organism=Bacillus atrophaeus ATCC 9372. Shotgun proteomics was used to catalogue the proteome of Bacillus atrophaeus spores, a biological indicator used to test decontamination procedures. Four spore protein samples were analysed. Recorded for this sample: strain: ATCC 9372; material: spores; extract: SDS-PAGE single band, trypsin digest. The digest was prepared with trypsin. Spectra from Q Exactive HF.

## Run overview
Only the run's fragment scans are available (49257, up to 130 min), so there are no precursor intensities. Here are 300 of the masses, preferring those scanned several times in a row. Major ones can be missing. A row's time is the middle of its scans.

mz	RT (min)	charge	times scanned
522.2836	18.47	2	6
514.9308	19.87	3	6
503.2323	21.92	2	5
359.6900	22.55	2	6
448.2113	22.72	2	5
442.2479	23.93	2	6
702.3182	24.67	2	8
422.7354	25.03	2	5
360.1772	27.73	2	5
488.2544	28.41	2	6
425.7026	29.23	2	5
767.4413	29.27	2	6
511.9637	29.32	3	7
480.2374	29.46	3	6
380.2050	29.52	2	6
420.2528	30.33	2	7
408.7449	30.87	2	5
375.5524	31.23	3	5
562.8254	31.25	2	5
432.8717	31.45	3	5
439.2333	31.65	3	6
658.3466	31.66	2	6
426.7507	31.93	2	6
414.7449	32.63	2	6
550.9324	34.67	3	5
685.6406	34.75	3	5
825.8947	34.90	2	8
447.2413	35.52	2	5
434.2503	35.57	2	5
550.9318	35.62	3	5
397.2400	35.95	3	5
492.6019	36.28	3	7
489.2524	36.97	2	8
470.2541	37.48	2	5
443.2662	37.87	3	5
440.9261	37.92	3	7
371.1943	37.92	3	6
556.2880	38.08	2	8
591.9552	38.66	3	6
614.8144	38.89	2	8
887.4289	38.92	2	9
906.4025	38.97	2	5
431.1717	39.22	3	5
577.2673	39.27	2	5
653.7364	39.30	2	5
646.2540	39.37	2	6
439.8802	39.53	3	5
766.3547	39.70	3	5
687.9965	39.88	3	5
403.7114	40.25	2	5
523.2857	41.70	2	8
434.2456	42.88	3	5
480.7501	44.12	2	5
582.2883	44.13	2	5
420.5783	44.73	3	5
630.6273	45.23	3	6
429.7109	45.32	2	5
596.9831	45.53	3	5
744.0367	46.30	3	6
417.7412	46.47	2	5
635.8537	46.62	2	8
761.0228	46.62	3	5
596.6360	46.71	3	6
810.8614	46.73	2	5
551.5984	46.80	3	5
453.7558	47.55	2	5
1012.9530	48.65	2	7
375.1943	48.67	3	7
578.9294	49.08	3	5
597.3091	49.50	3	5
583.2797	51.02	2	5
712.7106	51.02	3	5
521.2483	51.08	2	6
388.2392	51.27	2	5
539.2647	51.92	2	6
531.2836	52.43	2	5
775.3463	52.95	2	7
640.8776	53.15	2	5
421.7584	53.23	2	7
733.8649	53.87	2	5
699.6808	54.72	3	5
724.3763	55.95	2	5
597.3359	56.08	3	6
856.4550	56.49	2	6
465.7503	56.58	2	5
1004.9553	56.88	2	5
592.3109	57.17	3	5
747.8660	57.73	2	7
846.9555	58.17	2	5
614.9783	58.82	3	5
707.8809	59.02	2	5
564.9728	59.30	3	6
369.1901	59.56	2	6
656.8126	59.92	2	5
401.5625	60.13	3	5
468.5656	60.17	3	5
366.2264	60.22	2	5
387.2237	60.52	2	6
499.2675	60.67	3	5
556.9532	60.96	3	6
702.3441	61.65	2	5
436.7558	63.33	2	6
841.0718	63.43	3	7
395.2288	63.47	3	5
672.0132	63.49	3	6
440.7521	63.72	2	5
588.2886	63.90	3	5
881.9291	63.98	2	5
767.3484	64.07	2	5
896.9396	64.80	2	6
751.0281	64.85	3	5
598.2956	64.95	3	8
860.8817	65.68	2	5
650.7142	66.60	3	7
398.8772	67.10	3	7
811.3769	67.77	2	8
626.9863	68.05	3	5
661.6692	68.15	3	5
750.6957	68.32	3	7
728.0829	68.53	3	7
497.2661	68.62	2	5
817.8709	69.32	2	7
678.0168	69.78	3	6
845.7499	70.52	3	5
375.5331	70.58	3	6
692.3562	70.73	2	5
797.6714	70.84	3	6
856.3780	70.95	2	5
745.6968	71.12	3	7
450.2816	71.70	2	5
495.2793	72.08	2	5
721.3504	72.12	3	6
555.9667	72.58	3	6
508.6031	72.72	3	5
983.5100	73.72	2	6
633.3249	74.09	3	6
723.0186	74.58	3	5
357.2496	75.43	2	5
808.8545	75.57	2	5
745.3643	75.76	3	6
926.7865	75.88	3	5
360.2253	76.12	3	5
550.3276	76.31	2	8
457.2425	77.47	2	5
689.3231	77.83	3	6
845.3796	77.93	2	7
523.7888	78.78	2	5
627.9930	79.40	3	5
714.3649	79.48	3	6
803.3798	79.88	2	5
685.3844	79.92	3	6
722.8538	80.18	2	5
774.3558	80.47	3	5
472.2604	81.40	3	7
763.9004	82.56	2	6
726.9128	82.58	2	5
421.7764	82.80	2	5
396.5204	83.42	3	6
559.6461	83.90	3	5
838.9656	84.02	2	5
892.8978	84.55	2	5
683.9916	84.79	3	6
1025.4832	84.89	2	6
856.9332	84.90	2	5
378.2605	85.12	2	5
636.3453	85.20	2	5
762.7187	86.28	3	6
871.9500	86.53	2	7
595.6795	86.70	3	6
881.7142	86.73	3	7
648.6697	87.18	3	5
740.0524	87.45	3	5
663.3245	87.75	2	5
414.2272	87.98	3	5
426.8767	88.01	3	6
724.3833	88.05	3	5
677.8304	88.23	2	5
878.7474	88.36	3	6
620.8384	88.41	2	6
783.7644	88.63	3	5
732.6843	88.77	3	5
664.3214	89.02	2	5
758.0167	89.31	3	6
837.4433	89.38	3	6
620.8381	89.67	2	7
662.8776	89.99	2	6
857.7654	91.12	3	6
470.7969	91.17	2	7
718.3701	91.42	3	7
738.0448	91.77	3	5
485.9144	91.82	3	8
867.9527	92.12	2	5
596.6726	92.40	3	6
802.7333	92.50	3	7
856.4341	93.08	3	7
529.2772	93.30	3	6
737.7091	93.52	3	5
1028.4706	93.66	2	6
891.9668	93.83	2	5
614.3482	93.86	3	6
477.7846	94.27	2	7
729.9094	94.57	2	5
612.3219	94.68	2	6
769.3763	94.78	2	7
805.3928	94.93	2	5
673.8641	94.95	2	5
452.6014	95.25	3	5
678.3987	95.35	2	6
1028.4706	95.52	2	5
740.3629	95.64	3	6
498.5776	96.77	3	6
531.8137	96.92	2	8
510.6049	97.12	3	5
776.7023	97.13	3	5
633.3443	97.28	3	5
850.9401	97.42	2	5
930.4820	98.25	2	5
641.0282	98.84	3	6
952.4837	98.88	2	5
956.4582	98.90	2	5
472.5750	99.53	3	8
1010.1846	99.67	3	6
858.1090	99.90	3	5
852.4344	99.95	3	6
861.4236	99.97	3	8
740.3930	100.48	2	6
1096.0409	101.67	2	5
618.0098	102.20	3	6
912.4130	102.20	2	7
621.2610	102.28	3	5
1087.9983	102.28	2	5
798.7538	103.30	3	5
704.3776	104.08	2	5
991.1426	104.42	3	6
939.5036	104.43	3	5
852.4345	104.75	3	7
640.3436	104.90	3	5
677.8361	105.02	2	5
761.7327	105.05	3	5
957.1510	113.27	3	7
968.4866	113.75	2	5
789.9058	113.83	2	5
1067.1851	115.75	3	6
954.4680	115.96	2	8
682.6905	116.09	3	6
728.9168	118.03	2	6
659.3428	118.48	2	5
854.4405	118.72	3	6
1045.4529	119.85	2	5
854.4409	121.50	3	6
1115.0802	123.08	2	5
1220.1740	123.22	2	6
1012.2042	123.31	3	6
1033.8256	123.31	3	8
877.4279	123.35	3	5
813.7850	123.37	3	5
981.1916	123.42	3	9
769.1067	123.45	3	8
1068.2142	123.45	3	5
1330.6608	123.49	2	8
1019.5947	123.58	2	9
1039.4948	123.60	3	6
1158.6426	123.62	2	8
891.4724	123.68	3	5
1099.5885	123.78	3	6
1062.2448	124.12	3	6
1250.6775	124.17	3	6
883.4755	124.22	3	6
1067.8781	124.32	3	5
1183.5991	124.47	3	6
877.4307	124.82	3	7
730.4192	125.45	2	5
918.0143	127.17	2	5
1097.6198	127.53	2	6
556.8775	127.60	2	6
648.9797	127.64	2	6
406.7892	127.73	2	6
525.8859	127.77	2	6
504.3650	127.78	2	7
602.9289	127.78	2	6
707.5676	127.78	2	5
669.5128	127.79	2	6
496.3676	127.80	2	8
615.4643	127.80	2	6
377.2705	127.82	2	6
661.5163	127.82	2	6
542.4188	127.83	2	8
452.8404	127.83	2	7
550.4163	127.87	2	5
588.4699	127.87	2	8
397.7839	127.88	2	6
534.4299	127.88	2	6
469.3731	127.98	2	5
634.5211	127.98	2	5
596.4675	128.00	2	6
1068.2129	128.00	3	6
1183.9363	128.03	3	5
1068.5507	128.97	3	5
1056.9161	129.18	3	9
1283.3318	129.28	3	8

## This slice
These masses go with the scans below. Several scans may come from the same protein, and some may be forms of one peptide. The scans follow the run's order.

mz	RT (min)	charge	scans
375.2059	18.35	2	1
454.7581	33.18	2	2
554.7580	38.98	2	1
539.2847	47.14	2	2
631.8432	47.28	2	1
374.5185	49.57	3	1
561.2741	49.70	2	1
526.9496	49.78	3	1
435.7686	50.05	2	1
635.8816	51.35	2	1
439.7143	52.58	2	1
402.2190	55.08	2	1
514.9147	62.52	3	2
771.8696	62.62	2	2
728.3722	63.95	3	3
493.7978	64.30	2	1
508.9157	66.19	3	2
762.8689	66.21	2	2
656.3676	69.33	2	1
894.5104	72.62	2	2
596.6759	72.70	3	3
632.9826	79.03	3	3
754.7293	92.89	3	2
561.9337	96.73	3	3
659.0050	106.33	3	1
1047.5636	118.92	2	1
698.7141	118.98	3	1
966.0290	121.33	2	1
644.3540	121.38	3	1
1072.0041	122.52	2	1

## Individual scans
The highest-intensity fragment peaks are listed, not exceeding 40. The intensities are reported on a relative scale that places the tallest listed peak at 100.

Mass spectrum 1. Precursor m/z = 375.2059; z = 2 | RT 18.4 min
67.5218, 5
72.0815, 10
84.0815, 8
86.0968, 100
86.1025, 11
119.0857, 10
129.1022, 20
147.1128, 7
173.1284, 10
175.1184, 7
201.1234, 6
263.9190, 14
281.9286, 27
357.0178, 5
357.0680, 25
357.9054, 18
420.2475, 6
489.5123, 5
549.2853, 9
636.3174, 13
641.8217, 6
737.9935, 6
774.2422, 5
Marked peaks:
147.1128: y1
420.2475: y4
549.2853: y5
636.3174: y6
201.1234: b2
129.1022: y1-18
173.1284: a2
72.0815: Imm-V
84.0815: Imm-K-17
86.0968: Imm-L/I
Candidates: {"LSESSVK": "99%"}

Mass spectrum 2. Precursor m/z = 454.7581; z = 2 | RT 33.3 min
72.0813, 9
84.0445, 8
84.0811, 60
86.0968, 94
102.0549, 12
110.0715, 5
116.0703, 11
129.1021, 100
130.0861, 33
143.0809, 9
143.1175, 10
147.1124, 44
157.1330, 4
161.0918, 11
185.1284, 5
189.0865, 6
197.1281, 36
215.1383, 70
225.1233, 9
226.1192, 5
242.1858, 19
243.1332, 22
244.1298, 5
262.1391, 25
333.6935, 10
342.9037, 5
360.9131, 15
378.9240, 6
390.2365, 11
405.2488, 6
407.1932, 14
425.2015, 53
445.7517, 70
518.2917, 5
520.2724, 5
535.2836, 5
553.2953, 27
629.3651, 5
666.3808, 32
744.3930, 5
Marked peaks:
147.1124: y1
262.1391: y2
425.2015: y3
553.2953: y4
666.3808: y5
333.6935: y5^2+
390.2365: y6^2+
243.1332: b2
129.1021: y1-18
130.0861: y1-17
244.1298: y2-18
407.1932: y3-18
535.2836: y4-18
225.1233: b2-18
629.3651: b5-18
744.3930: b6-18
102.0549: a1
215.1383: a2
445.7517: precursor-18^2+
242.1858: int. LK
405.2488: int. LKY
520.2724: int. LKYD
84.0445: Imm-E-18
84.0811: Imm-K-17
86.0968: Imm-L/I
Candidates: {"ELLKYDK": "90%"}

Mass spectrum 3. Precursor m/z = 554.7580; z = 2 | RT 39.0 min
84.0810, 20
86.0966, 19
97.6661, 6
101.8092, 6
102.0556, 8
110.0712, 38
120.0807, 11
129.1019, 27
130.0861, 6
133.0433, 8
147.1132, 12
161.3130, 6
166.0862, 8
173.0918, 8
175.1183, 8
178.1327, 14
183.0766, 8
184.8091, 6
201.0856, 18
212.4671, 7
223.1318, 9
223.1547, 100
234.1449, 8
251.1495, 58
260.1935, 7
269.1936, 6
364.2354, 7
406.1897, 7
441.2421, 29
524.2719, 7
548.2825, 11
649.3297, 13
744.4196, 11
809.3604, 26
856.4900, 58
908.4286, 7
Marked peaks:
147.1132: y1
234.1449: y2
548.2825: y4
649.3297: y5
809.3604: y6
908.4286: y7
201.0856: b2
129.1019: y1-18
130.0861: y1-17
183.0766: b2-18
102.0556: a1
173.0918: a2
84.0810: Imm-K-17
133.0433: Imm-C(cam)
Candidates: {"EAVC(cam)TWQSK": "99%"}

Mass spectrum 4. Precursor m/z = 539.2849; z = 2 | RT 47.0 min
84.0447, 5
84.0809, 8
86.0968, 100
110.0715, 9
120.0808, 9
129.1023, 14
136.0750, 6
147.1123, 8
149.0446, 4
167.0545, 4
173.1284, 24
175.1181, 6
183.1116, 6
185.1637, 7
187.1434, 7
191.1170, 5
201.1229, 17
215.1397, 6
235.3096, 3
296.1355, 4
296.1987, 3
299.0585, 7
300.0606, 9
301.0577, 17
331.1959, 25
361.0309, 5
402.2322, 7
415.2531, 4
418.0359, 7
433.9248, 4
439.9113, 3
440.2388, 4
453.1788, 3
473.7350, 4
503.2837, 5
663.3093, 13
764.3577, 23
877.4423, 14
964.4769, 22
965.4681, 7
Marked peaks:
147.1123: y1
331.1959: y3
402.2322: y4
503.2837: y5
663.3093: y6
764.3577: y7
877.4423: y8
964.4769: y9
201.1229: b2
415.2531: b4
129.1023: y1-18
473.7350: y9-18^2+
183.1116: b2-18
296.1987: b3-18
173.1284: a2
187.1434: int. LT-28
215.1397: int. LT
84.0809: Imm-K-17
86.0968: Imm-L/I
Candidates: {"ISLTC(cam)TAPSK": "99%"}

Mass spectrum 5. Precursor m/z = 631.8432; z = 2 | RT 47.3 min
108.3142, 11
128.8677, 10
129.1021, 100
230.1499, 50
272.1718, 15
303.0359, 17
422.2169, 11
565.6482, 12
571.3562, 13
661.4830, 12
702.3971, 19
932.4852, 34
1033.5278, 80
Marked peaks:
272.1718: y2
571.3562: y5
702.3971: y6
932.4852: y8
1033.5278: y9
230.1499: b2
Candidates: {"TKTTEMVSIPR": "99%"}

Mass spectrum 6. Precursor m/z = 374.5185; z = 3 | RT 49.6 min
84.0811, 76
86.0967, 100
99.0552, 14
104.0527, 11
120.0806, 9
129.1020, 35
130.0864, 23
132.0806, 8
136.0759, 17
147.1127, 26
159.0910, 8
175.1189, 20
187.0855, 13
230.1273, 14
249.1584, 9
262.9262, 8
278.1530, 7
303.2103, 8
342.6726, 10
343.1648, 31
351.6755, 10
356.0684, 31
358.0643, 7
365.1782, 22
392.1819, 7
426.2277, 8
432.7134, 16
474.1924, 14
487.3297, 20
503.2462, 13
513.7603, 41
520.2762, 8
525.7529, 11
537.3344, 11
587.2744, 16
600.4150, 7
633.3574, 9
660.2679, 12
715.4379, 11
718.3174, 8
Marked peaks:
147.1127: y1
278.1530: y2
432.7134: y7^2+
525.7529: y8^2+
129.1020: y1-18
130.0864: y1-17
230.1273: a2
474.1924: int. SRDD
84.0811: Imm-K-17
86.0967: Imm-L/I
104.0527: Imm-M
159.0910: Imm-W
Candidates: {"AWSRDDLMK": "99%"}

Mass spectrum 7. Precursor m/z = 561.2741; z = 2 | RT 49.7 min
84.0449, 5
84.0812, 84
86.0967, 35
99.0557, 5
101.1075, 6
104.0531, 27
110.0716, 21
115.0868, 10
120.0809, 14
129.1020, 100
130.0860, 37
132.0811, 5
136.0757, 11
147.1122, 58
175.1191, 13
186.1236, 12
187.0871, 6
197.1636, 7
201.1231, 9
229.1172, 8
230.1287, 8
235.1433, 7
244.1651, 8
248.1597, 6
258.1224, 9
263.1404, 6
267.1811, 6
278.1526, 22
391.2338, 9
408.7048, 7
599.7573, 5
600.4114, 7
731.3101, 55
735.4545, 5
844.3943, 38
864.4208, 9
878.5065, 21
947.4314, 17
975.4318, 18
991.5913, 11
Marked peaks:
147.1122: y1
278.1526: y2
391.2338: y3
864.4208: y7
258.1224: b2
731.3101: b6
844.3943: b7
975.4318: b8
129.1020: y1-18
130.0860: y1-17
230.1287: a2
947.4314: a8
201.1231: int. DL-28
229.1172: int. DL
84.0812: Imm-K-17
86.0967: Imm-L/I
101.1075: Imm-K
104.0531: Imm-M
Candidates: {"AWSRDDLMK": "99%"}

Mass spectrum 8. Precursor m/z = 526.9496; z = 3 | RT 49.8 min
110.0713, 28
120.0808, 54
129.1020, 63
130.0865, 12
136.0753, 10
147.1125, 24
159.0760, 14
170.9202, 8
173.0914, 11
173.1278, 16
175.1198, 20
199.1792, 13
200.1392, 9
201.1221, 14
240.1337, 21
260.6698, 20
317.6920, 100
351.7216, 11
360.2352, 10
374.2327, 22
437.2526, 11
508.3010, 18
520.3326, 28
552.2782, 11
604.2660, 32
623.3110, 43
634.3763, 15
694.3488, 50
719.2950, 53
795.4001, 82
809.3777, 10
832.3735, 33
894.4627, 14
Marked peaks:
175.1198: y1
604.2660: y5
719.2950: y6
832.3735: y7
520.3326: b4
260.6698: b4^2+
634.3763: b5
317.6920: b5^2+
374.2327: b6^2+
694.3488: b12-17^2+
110.0713: Imm-H
Candidates: {"RILHNLLDEENGR": "99%"}

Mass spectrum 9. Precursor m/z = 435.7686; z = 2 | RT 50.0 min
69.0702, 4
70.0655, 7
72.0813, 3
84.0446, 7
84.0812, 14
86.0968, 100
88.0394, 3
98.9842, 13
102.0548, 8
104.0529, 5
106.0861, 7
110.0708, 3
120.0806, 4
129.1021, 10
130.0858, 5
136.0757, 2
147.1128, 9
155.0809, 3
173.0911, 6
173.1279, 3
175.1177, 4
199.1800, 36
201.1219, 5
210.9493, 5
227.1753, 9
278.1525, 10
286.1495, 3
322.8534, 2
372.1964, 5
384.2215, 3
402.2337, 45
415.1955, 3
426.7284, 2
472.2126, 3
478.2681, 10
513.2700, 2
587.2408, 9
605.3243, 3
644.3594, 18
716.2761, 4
Marked peaks:
147.1128: y1
402.2337: y4
644.3594: y6
227.1753: b2
129.1021: y1-18
130.0858: y1-17
384.2215: y4-18
513.2700: y5-18
199.1800: a2
155.0809: int. PG
70.0655: Imm-P
84.0446: Imm-E-18
84.0812: Imm-K-17
86.0968: Imm-L/I
102.0548: Imm-E
Candidates: {"IILEPGTK": "90%"}
Likely interfering peptide: REEGDEISLMK, 3+, precursor 436.21. Ions: y2 278.1525, b2 286.1495, b3 415.1955, b4 472.2126, y4 478.2681, b5 587.2408

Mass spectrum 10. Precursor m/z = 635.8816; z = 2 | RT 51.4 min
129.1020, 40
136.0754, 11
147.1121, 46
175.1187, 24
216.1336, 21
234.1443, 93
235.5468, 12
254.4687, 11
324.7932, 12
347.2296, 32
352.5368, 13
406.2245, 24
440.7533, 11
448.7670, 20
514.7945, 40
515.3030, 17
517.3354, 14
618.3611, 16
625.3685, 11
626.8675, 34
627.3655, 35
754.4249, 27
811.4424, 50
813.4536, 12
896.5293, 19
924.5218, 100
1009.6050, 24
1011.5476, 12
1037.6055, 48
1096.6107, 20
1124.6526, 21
Marked peaks:
147.1121: y1
234.1443: y2
347.2296: y3
517.3354: y5
625.3685: b5
754.4249: b6
811.4424: b7
406.2245: b7^2+
924.5218: b8
1037.6055: b9
1124.6526: b10
129.1020: y1-18
216.1336: y2-18
896.5293: a8
626.8675: precursor-18^2+
627.3655: precursor-17^2+
Candidates: {"QRQVIEGIISK": "90%"}

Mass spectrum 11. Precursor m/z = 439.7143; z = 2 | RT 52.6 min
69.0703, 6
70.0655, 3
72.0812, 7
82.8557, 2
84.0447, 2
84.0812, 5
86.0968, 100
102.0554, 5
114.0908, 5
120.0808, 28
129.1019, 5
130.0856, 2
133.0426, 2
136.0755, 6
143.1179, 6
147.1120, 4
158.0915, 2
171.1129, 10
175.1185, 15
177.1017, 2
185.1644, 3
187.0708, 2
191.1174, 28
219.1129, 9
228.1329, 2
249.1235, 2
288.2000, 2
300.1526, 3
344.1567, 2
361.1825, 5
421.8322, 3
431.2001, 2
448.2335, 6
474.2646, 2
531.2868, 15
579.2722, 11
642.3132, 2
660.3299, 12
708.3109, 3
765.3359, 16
Marked peaks:
175.1185: y1
288.2000: y2
448.2335: y3
579.2722: y4
708.3109: y5
765.3359: y6
171.1129: b2
300.1526: b3
431.2001: b4
158.0915: y1-17
143.1179: a2
187.0708: int. GE
84.0447: Imm-E-18
86.0968: Imm-L/I
102.0554: Imm-E
133.0426: Imm-C(cam)
Candidates: {"IGEMC(cam)LR": "99%"}

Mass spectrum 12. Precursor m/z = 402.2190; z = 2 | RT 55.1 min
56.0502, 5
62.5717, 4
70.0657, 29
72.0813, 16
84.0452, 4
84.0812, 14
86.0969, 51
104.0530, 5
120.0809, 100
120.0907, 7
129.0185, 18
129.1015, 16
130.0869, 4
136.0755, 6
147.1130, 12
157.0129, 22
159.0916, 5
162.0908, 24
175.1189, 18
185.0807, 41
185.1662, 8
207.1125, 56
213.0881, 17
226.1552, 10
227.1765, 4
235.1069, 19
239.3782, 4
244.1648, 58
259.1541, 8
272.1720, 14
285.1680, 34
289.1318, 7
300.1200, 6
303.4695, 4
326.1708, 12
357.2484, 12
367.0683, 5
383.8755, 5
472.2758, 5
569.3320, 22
Marked peaks:
147.1130: y1
244.1648: y2
357.2484: y3
472.2758: y4
569.3320: y5
285.1680: y5^2+
235.1069: b2
129.1015: y1-18
130.0869: y1-17
226.1552: y2-18
207.1125: a2
213.0881: int. PD
300.1200: int. SPD
326.1708: int. PDI
70.0657: Imm-P
84.0812: Imm-K-17
86.0969: Imm-L/I
120.0809: Imm-F
Candidates: {"FSPDIPK": "99%"}

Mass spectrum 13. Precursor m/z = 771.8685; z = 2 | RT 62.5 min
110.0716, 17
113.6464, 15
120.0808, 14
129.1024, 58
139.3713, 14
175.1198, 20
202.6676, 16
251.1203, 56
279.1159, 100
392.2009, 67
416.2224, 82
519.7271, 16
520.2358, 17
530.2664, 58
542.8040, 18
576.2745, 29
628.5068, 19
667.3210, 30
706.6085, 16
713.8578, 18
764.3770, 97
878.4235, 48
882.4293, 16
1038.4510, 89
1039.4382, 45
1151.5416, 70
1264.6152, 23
Marked peaks:
175.1198: y1
416.2224: y4
530.2664: y5
667.3210: y6
764.3770: y7
878.4235: y8
1038.4510: y9
519.7271: y9^2+
1151.5416: y10
576.2745: y10^2+
1264.6152: y11
279.1159: b2
392.2009: b3
251.1203: a2
110.0716: Imm-H
120.0808: Imm-F
Candidates: {"MFILC(cam)NPHNPSGR": "99%"}

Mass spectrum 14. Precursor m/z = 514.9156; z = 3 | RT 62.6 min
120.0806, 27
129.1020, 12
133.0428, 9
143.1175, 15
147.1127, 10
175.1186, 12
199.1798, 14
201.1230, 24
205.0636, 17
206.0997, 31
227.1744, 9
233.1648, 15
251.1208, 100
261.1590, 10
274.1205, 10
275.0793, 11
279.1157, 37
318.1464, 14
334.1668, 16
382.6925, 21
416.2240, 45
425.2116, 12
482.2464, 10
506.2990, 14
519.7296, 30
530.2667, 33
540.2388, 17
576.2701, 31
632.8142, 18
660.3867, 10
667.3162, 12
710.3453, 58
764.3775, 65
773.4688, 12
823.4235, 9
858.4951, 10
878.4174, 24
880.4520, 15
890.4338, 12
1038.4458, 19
The same neutral mass as scan 13, at another charge and at about the same time. Shared peaks include that scan's y1, y4, y5, y7, y8, y9, y9^2+ and y10^2+.
Marked peaks:
175.1186: y1
416.2240: y4
530.2667: y5
334.1668: y6^2+
764.3775: y7
382.6925: y7^2+
878.4174: y8
1038.4458: y9
519.7296: y9^2+
576.2701: y10^2+
632.8142: y11^2+
279.1157: b2
251.1208: a2
199.1798: int. IL-28
227.1744: int. IL
233.1648: int. FI-28
261.1590: int. FI
274.1205: int. LC(cam)
275.0793: int. C(cam)N
120.0806: Imm-F
133.0428: Imm-C(cam)
Candidates: {"MFILC(cam)NPHNPSGR": "99%"}

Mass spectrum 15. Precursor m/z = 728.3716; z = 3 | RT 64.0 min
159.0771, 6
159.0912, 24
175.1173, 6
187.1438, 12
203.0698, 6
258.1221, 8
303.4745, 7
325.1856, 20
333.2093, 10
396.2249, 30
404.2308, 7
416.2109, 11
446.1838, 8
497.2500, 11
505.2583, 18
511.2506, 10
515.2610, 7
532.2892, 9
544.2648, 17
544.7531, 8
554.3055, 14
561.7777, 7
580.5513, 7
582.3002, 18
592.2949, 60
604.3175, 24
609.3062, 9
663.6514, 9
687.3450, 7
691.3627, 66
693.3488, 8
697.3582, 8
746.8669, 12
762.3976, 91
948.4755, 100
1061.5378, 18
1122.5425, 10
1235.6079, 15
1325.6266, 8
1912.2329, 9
Marked peaks:
333.2093: y3
505.2583: y5
592.2949: y6
691.3627: y7
762.3976: y8
948.4755: y9
159.0771: b2
416.2109: b4
544.2648: b5
511.2506: b9^2+
1122.5425: b10
561.7777: b10^2+
1235.6079: b11
746.8669: b13^2+
609.3062: b11-18^2+
258.1221: int. WA
159.0912: Imm-W
Candidates: {"SAKEQGKEYTIWAVSGDSVK": "99%"}

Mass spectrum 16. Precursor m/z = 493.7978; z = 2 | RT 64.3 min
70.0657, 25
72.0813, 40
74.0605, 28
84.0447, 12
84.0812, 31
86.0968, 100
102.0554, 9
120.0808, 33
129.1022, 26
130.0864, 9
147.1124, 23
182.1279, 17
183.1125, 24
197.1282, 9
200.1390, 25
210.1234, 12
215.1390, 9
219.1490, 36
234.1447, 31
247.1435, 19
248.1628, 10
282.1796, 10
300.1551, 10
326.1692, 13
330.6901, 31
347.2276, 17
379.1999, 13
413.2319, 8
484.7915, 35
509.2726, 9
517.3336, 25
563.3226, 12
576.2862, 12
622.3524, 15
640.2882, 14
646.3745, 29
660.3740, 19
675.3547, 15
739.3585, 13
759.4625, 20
Compared with scan 10, this peptide measures about 284.17 Da lighter. Shared peaks include that scan's y1, y2, y3 and y5.
Marked peaks:
147.1124: y1
234.1447: y2
347.2276: y3
517.3336: y5
646.3745: y6
759.4625: y7
129.1022: y1-18
130.0864: y1-17
210.1234: b2-18
509.2726: b5-18
622.3524: b6-18
200.1390: a2
484.7915: precursor-18^2+
300.1551: int. IEG
72.0813: Imm-V
84.0447: Imm-E-18
84.0812: Imm-K-17
86.0968: Imm-L/I
102.0554: Imm-E
Candidates: {"QVIEGIISK": "99%"}

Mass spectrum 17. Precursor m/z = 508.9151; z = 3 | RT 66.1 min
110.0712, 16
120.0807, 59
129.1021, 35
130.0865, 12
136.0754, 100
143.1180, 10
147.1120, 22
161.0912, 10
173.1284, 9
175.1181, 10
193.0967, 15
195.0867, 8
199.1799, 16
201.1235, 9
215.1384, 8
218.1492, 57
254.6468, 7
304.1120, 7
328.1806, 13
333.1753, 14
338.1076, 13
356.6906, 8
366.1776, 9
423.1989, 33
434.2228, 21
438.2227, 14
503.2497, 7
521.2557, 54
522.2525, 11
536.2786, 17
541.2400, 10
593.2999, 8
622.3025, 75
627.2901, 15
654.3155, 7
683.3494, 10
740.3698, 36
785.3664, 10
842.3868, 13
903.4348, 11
Marked peaks:
147.1120: y1
218.1492: y2
333.1753: y3
434.2228: y4
521.2557: y5
622.3025: y6
785.3664: y7
842.3868: y8
366.1776: b3
423.1989: b4
536.2786: b5
683.3494: b6
740.3698: b7
903.4348: b8
129.1021: y1-18
130.0865: y1-17
201.1235: a2
195.0867: int. HG
304.1120: int. STD
110.0712: Imm-H
120.0807: Imm-F
136.0754: Imm-Y
Candidates: {"LDHGIFGYTSTDAK": "99%"}

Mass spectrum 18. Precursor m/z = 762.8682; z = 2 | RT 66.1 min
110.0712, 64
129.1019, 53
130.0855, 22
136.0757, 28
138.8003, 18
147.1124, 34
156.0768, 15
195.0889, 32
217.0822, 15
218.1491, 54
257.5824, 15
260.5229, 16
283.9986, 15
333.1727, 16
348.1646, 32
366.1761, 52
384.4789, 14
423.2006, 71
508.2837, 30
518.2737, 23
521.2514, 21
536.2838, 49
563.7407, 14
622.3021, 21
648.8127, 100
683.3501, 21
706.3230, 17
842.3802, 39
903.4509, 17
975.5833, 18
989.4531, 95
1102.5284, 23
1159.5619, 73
Same neutral mass as scan 17, in a different charge state and at about the same time. The peaks in common include scan 17's b6, b8, y1, y2, y3, y5, y6 and y8.
Marked peaks:
147.1124: y1
218.1491: y2
333.1727: y3
521.2514: y5
622.3021: y6
842.3802: y8
989.4531: y9
1102.5284: y10
1159.5619: y11
648.8127: y12^2+
706.3230: y13^2+
366.1761: b3
423.2006: b4
536.2838: b5
683.3501: b6
903.4509: b8
129.1019: y1-18
130.0855: y1-17
348.1646: b3-18
518.2737: b5-18
508.2837: a5
195.0889: int. HG
217.0822: int. TD
110.0712: Imm-H
136.0757: Imm-Y
Candidates: {"LDHGIFGYTSTDAK": "99%"}

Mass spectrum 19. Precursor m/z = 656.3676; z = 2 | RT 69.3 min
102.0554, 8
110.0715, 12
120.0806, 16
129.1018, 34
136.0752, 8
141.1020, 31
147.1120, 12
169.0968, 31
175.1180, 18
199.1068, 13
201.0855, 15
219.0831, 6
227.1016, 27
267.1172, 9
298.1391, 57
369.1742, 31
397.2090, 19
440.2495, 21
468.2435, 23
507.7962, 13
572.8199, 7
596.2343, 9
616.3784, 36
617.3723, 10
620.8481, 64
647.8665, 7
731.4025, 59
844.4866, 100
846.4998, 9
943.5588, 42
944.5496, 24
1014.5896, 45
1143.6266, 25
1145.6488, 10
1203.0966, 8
Marked peaks:
175.1180: y1
616.3784: y5
731.4025: y6
844.4866: y7
943.5588: y8
1014.5896: y9
507.7962: y9^2+
1143.6266: y10
620.8481: y11^2+
169.0968: b2
298.1391: b3
369.1742: b4
468.2435: b5
141.1020: a2
440.2495: a5
199.1068: int. PE-28
201.0855: int. EA
227.1016: int. PE
397.2090: int. PEAV
102.0554: Imm-E
Candidates: {"APEAVIDALKER": "99%"}

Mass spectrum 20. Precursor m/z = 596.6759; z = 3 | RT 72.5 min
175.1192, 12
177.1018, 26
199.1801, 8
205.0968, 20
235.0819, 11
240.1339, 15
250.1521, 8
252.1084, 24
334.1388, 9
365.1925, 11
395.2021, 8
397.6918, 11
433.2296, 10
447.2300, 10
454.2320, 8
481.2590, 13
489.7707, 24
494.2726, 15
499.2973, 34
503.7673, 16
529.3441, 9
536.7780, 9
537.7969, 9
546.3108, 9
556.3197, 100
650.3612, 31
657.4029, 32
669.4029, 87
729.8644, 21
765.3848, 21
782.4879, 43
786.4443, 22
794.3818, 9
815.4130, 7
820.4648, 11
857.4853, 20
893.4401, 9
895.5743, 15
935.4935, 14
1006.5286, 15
Marked peaks:
175.1192: y1
499.2973: y4
250.1521: y4^2+
556.3197: y5
669.4029: y6
782.4879: y7
895.5743: y8
252.1084: b2
365.1925: b3
794.3818: b7
397.6918: b7^2+
893.4401: b8
447.2300: b8^2+
1006.5286: b9
503.7673: b9^2+
235.0819: b2-17
Candidates: {"NHIDKADVLLLGPQVR": "99%"}
Likely interfering peptide: GTVASLGEHDAVGVVYGR, 3+, precursor 596.31. Ions: y3 395.2021, y4 494.2726, y6 650.3612, y8 820.4648, y9 935.4935

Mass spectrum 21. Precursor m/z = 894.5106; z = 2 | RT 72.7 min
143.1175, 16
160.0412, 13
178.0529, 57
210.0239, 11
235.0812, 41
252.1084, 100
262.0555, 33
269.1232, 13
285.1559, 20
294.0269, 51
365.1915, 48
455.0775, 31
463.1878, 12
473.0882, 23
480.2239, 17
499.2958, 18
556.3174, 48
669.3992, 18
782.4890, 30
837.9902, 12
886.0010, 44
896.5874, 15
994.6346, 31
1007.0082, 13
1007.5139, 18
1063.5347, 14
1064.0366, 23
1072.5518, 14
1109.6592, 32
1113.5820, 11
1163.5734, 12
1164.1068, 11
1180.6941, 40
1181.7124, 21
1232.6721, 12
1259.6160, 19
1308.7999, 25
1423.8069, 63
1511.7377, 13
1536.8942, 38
The same neutral mass as scan 20, in a different charge state and at about the same time. Recurring here: scan 20's b2, b3, y4, y5, y6 and y7.
Marked peaks:
499.2958: y4
556.3174: y5
669.3992: y6
782.4890: y7
994.6346: y9
1109.6592: y10
1180.6941: y11
1308.7999: y12
1423.8069: y13
1536.8942: y14
252.1084: b2
365.1915: b3
480.2239: b4
1232.6721: b11
235.0812: b2-17
463.1878: b4-17
886.0010: precursor-17^2+
Candidates: {"NHIDKADVLLLGPQVR": "99%"}

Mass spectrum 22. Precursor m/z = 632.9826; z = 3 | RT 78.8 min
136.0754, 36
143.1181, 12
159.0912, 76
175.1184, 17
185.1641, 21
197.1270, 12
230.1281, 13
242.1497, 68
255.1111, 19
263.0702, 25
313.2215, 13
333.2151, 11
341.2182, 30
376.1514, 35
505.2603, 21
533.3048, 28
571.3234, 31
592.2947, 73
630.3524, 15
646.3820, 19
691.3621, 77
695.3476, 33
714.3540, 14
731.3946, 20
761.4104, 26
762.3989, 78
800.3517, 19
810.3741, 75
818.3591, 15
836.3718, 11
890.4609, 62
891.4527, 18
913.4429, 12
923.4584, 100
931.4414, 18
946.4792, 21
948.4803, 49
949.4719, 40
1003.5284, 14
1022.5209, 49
Compared with scan 15, this peptide measures about 286.17 Da lighter. The peaks in common include that scan's y3, y5, y6, y7, y8 and y9. Shifted by that mass: scan 15's b10 to 836.3718 (b7 here).
Marked peaks:
333.2151: y3
505.2603: y5
592.2947: y6
691.3621: y7
762.3989: y8
948.4803: y9
836.3718: b7
949.4719: b8
818.3591: b7-18
931.4414: b8-18
136.0754: Imm-Y
159.0912: Imm-W
Candidates: {"EQGKEYTIWAVSGDSVK": "90%"}
Likely interfering peptide: GAIVIDNTSAFR, 2+, precursor 632.34. Ions: y1 175.1184, b3 242.1497, b4 341.2182, y6 695.3476, y7 810.3741, y8 923.4584, y9 1022.5209

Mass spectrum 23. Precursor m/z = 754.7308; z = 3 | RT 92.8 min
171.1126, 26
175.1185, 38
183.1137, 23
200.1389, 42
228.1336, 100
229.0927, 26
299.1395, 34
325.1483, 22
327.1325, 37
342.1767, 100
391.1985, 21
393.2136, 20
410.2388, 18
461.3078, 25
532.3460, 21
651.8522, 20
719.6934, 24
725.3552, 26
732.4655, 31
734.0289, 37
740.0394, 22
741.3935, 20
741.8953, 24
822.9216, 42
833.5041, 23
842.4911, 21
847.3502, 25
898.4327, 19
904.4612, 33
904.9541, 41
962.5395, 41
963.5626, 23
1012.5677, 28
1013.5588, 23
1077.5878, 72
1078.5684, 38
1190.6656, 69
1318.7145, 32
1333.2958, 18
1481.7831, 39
Marked peaks:
461.3078: y4
532.3460: y5
732.4655: y7
833.5041: y8
962.5395: y9
1077.5878: y10
1190.6656: y11
1318.7145: y12
1481.7831: y13
741.3935: y13^2+
822.9216: y14^2+
904.4612: y15^2+
228.1336: b2
342.1767: b3
325.1483: b3-17
200.1389: a2
229.0927: int. NN
299.1395: int. YY-28
327.1325: int. YY
391.1985: int. NIY
741.8953: y13^2+ isotope
Candidates: {"INNIYYYQLDETSLASVKK": "90%"}

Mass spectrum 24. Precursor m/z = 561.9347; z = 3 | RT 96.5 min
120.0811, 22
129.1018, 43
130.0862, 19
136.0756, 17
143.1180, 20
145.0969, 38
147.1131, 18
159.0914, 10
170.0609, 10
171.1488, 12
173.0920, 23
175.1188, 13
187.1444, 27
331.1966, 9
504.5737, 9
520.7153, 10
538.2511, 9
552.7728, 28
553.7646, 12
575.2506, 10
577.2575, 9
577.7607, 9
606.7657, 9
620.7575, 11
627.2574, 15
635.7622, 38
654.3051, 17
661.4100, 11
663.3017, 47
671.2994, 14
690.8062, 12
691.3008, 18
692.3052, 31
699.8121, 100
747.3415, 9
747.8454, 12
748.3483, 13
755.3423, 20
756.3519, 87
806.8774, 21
Marked peaks: none
Candidates: none found

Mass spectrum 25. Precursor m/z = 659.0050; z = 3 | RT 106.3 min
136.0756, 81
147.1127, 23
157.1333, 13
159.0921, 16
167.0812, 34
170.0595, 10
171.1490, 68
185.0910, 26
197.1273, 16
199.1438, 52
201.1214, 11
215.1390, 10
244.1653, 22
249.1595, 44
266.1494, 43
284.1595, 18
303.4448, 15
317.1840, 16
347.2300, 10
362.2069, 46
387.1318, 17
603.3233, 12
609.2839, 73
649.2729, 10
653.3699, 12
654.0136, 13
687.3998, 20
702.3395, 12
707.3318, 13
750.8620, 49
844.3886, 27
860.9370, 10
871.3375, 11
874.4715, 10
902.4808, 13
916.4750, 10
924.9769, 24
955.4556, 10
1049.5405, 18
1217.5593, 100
Marked peaks:
147.1127: y1
347.2300: y3
707.3318: y6
844.3886: y7
1217.5593: y10
609.2839: y10^2+
702.3395: y12^2+
750.8620: y13^2+
199.1438: b2
362.2069: b3
171.1490: a2
167.0812: int. PS-18
185.0910: int. PS
197.1273: int. VP
201.1214: int. SL
266.1494: int. PSV-18
284.1595: int. PSV
136.0756: Imm-Y
Candidates: {"VVYIPSVPFEHMNDSLK": "99%"}

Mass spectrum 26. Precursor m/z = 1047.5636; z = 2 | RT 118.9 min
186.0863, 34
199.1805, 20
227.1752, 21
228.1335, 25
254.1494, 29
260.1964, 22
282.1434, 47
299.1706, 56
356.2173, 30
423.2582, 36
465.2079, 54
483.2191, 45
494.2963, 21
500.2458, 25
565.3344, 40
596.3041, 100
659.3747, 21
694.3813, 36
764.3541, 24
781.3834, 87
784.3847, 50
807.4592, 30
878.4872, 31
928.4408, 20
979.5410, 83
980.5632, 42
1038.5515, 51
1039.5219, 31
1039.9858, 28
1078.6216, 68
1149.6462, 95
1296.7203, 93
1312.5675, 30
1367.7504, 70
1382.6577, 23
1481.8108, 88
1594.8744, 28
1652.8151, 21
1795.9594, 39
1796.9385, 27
Marked peaks:
260.1964: y2
423.2582: y3
494.2963: y4
565.3344: y5
694.3813: y6
807.4592: y7
878.4872: y8
979.5410: y9
1078.6216: y10
1149.6462: y11
1296.7203: y12
1367.7504: y13
1481.8108: y14
1594.8744: y15
1795.9594: y17
186.0863: b2
299.1706: b3
500.2458: b5
282.1434: b3-17
483.2191: b5-17
596.3041: b6-17
781.3834: b8-17
928.4408: b9-17
1038.5515: precursor-18^2+
228.1335: int. NL
Candidates: {"QGISNLNAFAVTAIEAAYLK": "99%"}

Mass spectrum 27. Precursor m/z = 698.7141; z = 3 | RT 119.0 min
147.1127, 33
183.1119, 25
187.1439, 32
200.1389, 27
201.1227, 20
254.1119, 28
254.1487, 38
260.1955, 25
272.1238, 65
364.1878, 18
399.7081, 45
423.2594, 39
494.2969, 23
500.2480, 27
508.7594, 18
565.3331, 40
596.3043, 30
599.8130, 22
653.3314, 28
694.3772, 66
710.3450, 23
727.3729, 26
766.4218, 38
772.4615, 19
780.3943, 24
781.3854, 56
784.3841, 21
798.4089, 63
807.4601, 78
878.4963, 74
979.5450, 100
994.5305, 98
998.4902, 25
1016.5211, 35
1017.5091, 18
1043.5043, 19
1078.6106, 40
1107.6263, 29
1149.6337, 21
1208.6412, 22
Same neutral mass as scan 26, in a different charge state and at about the same time. The peaks in common include scan 26's y3, y4, y5, y6, y7, y8, y9 and y10.
Marked peaks:
147.1127: y1
260.1955: y2
423.2594: y3
494.2969: y4
565.3331: y5
694.3772: y6
807.4601: y7
878.4963: y8
979.5450: y9
1078.6106: y10
500.2480: b5
727.3729: b7
798.4089: b8
1016.5211: b10
596.3043: b6-17
710.3450: b7-17
780.3943: b8-18
781.3854: b8-17
183.1119: int. IS-18
201.1227: int. IS
254.1119: int. EAA-18
272.1238: int. EAA
Candidates: {"QGISNLNAFAVTAIEAAYLK": "99%"}

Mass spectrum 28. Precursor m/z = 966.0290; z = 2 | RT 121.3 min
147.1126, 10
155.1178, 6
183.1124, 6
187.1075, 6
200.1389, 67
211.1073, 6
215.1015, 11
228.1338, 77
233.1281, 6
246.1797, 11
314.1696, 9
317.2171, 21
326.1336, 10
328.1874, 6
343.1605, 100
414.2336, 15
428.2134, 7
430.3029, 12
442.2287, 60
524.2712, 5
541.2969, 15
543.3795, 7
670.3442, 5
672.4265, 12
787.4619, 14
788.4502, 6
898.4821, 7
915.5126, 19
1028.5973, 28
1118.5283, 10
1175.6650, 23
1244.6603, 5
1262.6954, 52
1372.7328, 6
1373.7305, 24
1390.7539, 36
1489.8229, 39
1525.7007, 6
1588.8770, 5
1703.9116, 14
Marked peaks:
147.1126: y1
246.1797: y2
317.2171: y3
430.3029: y4
543.3795: y5
672.4265: y6
787.4619: y7
915.5126: y8
1028.5973: y9
1175.6650: y10
1262.6954: y11
1390.7539: y12
1489.8229: y13
1588.8770: y14
1703.9116: y15
228.1338: b2
343.1605: b3
442.2287: b4
541.2969: b5
898.4821: y8-17
1372.7328: y12-18
1373.7305: y12-17
211.1073: b2-17
326.1336: b3-17
524.2712: b5-17
200.1389: a2
414.2336: a4
187.1075: int. DV-28
215.1015: int. DV
314.1696: int. DVV
328.1874: int. IDV
Candidates: {"NIDVVQSFLQDELLAVK": "99%"}

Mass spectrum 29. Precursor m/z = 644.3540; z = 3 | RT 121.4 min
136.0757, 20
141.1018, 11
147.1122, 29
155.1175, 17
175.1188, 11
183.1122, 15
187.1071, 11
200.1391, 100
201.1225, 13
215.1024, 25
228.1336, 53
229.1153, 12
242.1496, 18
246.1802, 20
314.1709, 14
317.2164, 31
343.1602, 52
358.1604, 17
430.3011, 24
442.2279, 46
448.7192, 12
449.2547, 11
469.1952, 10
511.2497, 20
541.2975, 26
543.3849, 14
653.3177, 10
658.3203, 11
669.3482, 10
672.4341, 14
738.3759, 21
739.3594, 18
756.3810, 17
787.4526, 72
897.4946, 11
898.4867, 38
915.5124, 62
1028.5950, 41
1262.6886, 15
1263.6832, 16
Same neutral mass as scan 28, at another charge and at about the same time. Shared peaks include that scan's y2, y3, y4, y5, y7, y8, y9 and y11.
Marked peaks:
147.1122: y1
246.1802: y2
317.2164: y3
430.3011: y4
543.3849: y5
787.4526: y7
915.5124: y8
1028.5950: y9
1262.6886: y11
228.1336: b2
343.1602: b3
442.2279: b4
541.2975: b5
669.3482: b6
756.3810: b7
897.4946: y8-18
898.4867: y8-17
449.2547: y8-18^2+
738.3759: b7-18
739.3594: b7-17
200.1391: a2
187.1071: int. DV-28
201.1225: int. ID-28
215.1024: int. DV
229.1153: int. ID
242.1496: int. LQ
314.1709: int. DVV
358.1604: int. DEL
1263.6832: y11 isotope
Candidates: {"NIDVVQSFLQDELLAVK": "99%"}

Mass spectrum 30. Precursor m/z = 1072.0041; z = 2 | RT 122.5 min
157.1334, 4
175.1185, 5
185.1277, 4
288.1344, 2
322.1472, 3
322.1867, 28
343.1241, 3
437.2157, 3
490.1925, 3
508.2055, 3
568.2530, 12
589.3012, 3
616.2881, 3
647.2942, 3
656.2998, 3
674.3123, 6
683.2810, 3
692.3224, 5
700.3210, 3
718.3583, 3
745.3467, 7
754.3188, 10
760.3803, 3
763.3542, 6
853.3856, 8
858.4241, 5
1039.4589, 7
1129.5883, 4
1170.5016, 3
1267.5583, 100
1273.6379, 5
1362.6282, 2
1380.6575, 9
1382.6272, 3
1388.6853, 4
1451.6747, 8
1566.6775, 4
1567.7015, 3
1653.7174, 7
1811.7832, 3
Marked peaks:
175.1185: y1
322.1867: y2
437.2157: y3
568.2530: y4
683.2810: y5
754.3188: y6
853.3856: y7
1039.4589: y8
1170.5016: y9
1267.5583: y10
1380.6575: y11
1451.6747: y12
1653.7174: y14
1811.7832: y16
185.1277: b2
692.3224: b7
763.3542: b8
1362.6282: y11-18
674.3123: b7-18
745.3467: b8-18
858.4241: b9-18
157.1334: a2
Candidates: {"ALFGTSDALPMWVADMDFR": "99%"}

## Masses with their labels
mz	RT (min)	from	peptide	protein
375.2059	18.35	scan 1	LSESSVK	cysteine-S-conjugate beta-lyase (A0ABN3ZDB3)
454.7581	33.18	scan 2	ELLKYDK	serine-type D-Ala-D-Ala carboxypeptidase (A0ABM5LYH5)
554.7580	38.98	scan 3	EAVC(cam)TWQSK	cysteine-S-conjugate beta-lyase (A0ABN3ZDB3)
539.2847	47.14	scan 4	ISLTC(cam)TAPSK	cysteine-S-conjugate beta-lyase (A0ABN3ZDB3)
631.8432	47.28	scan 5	TKTTEMVSIPR	tagU
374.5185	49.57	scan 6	AWSRDDLMK	cysteine-S-conjugate beta-lyase (A0ABN3ZDB3)
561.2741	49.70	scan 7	AWSRDDLMK	cysteine-S-conjugate beta-lyase (A0ABN3ZDB3)
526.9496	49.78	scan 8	RILHNLLDEENGR	cysteine-S-conjugate beta-lyase (A0ABN3ZDB3)
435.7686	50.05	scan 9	IILEPGTK	cysteine-S-conjugate beta-lyase (A0ABN3ZDB3)
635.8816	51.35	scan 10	QRQVIEGIISK	tagU
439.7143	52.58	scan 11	IGEMC(cam)LR	cysteine-S-conjugate beta-lyase (A0ABN3ZDB3)
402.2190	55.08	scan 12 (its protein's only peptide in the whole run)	FSPDIPK	Integral inner membrane protein (A0ABM5M3C0) (rests on one peptide)
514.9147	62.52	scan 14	MFILC(cam)NPHNPSGR	cysteine-S-conjugate beta-lyase (A0ABN3ZDB3)
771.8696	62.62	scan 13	MFILC(cam)NPHNPSGR	cysteine-S-conjugate beta-lyase (A0ABN3ZDB3)
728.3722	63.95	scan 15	SAKEQGKEYTIWAVSGDSVK	PTS system lichenan-specific transporter subunit IIB (A0ABN3ZEJ8)
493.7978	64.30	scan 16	QVIEGIISK	tagU
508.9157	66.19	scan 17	LDHGIFGYTSTDAK	cysteine-S-conjugate beta-lyase (A0ABN3ZDB3)
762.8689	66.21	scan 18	LDHGIFGYTSTDAK	cysteine-S-conjugate beta-lyase (A0ABN3ZDB3)
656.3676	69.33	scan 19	APEAVIDALKER	cysteine-S-conjugate beta-lyase (A0ABN3ZDB3)
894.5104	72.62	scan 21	NHIDKADVLLLGPQVR	PTS system lichenan-specific transporter subunit IIB (A0ABN3ZEJ8)
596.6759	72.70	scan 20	NHIDKADVLLLGPQVR	PTS system lichenan-specific transporter subunit IIB (A0ABN3ZEJ8)
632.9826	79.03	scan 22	EQGKEYTIWAVSGDSVK	PTS system lichenan-specific transporter subunit IIB (A0ABN3ZEJ8)
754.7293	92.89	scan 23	INNIYYYQLDETSLASVKK	tagU
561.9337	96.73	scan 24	no label	-
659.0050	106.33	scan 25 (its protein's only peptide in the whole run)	VVYIPSVPFEHMNDSLK	YpiF (A0ABM5LXV1) (rests on one peptide)
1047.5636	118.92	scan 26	QGISNLNAFAVTAIEAAYLK	cysteine-S-conjugate beta-lyase (A0ABN3ZDB3)
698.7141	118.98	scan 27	QGISNLNAFAVTAIEAAYLK	cysteine-S-conjugate beta-lyase (A0ABN3ZDB3)
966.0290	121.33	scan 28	NIDVVQSFLQDELLAVK	cysteine-S-conjugate beta-lyase (A0ABN3ZDB3)
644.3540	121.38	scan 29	NIDVVQSFLQDELLAVK	cysteine-S-conjugate beta-lyase (A0ABN3ZDB3)
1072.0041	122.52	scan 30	ALFGTSDALPMWVADMDFR	cysteine-S-conjugate beta-lyase (A0ABN3ZDB3)

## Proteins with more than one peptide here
- Scans 1, 3, 4, 6, 7, 8, 9, 11, 13, 14, 17, 18, 19, 26, 27, 28, 29 and 30: 13 peptides of cysteine-S-conjugate beta-lyase (BATR1942_13565, A0ABN3ZDB3). These scans cover residues 22-66, 69-77, 132-144, 156-191, 225-234, 264-283, 298-314 and 348-355 of its 387 residues.
- Scans 5, 10, 16 and 23: 4 peptides of Polyisoprenyl-teichoic acid--peptidoglycan teichoic acid transferase TagU (tagU, A0ABM5M1T4). These scans cover residues 96-106, 214-224 and 280-298 of its 305 residues.
- Scans 15, 20, 21 and 22: 3 peptides of PTS system lichenan-specific transporter subunit IIB (BATR1942_17250, A0ABN3ZEJ8). These scans cover residues 23-58 of its 102 residues.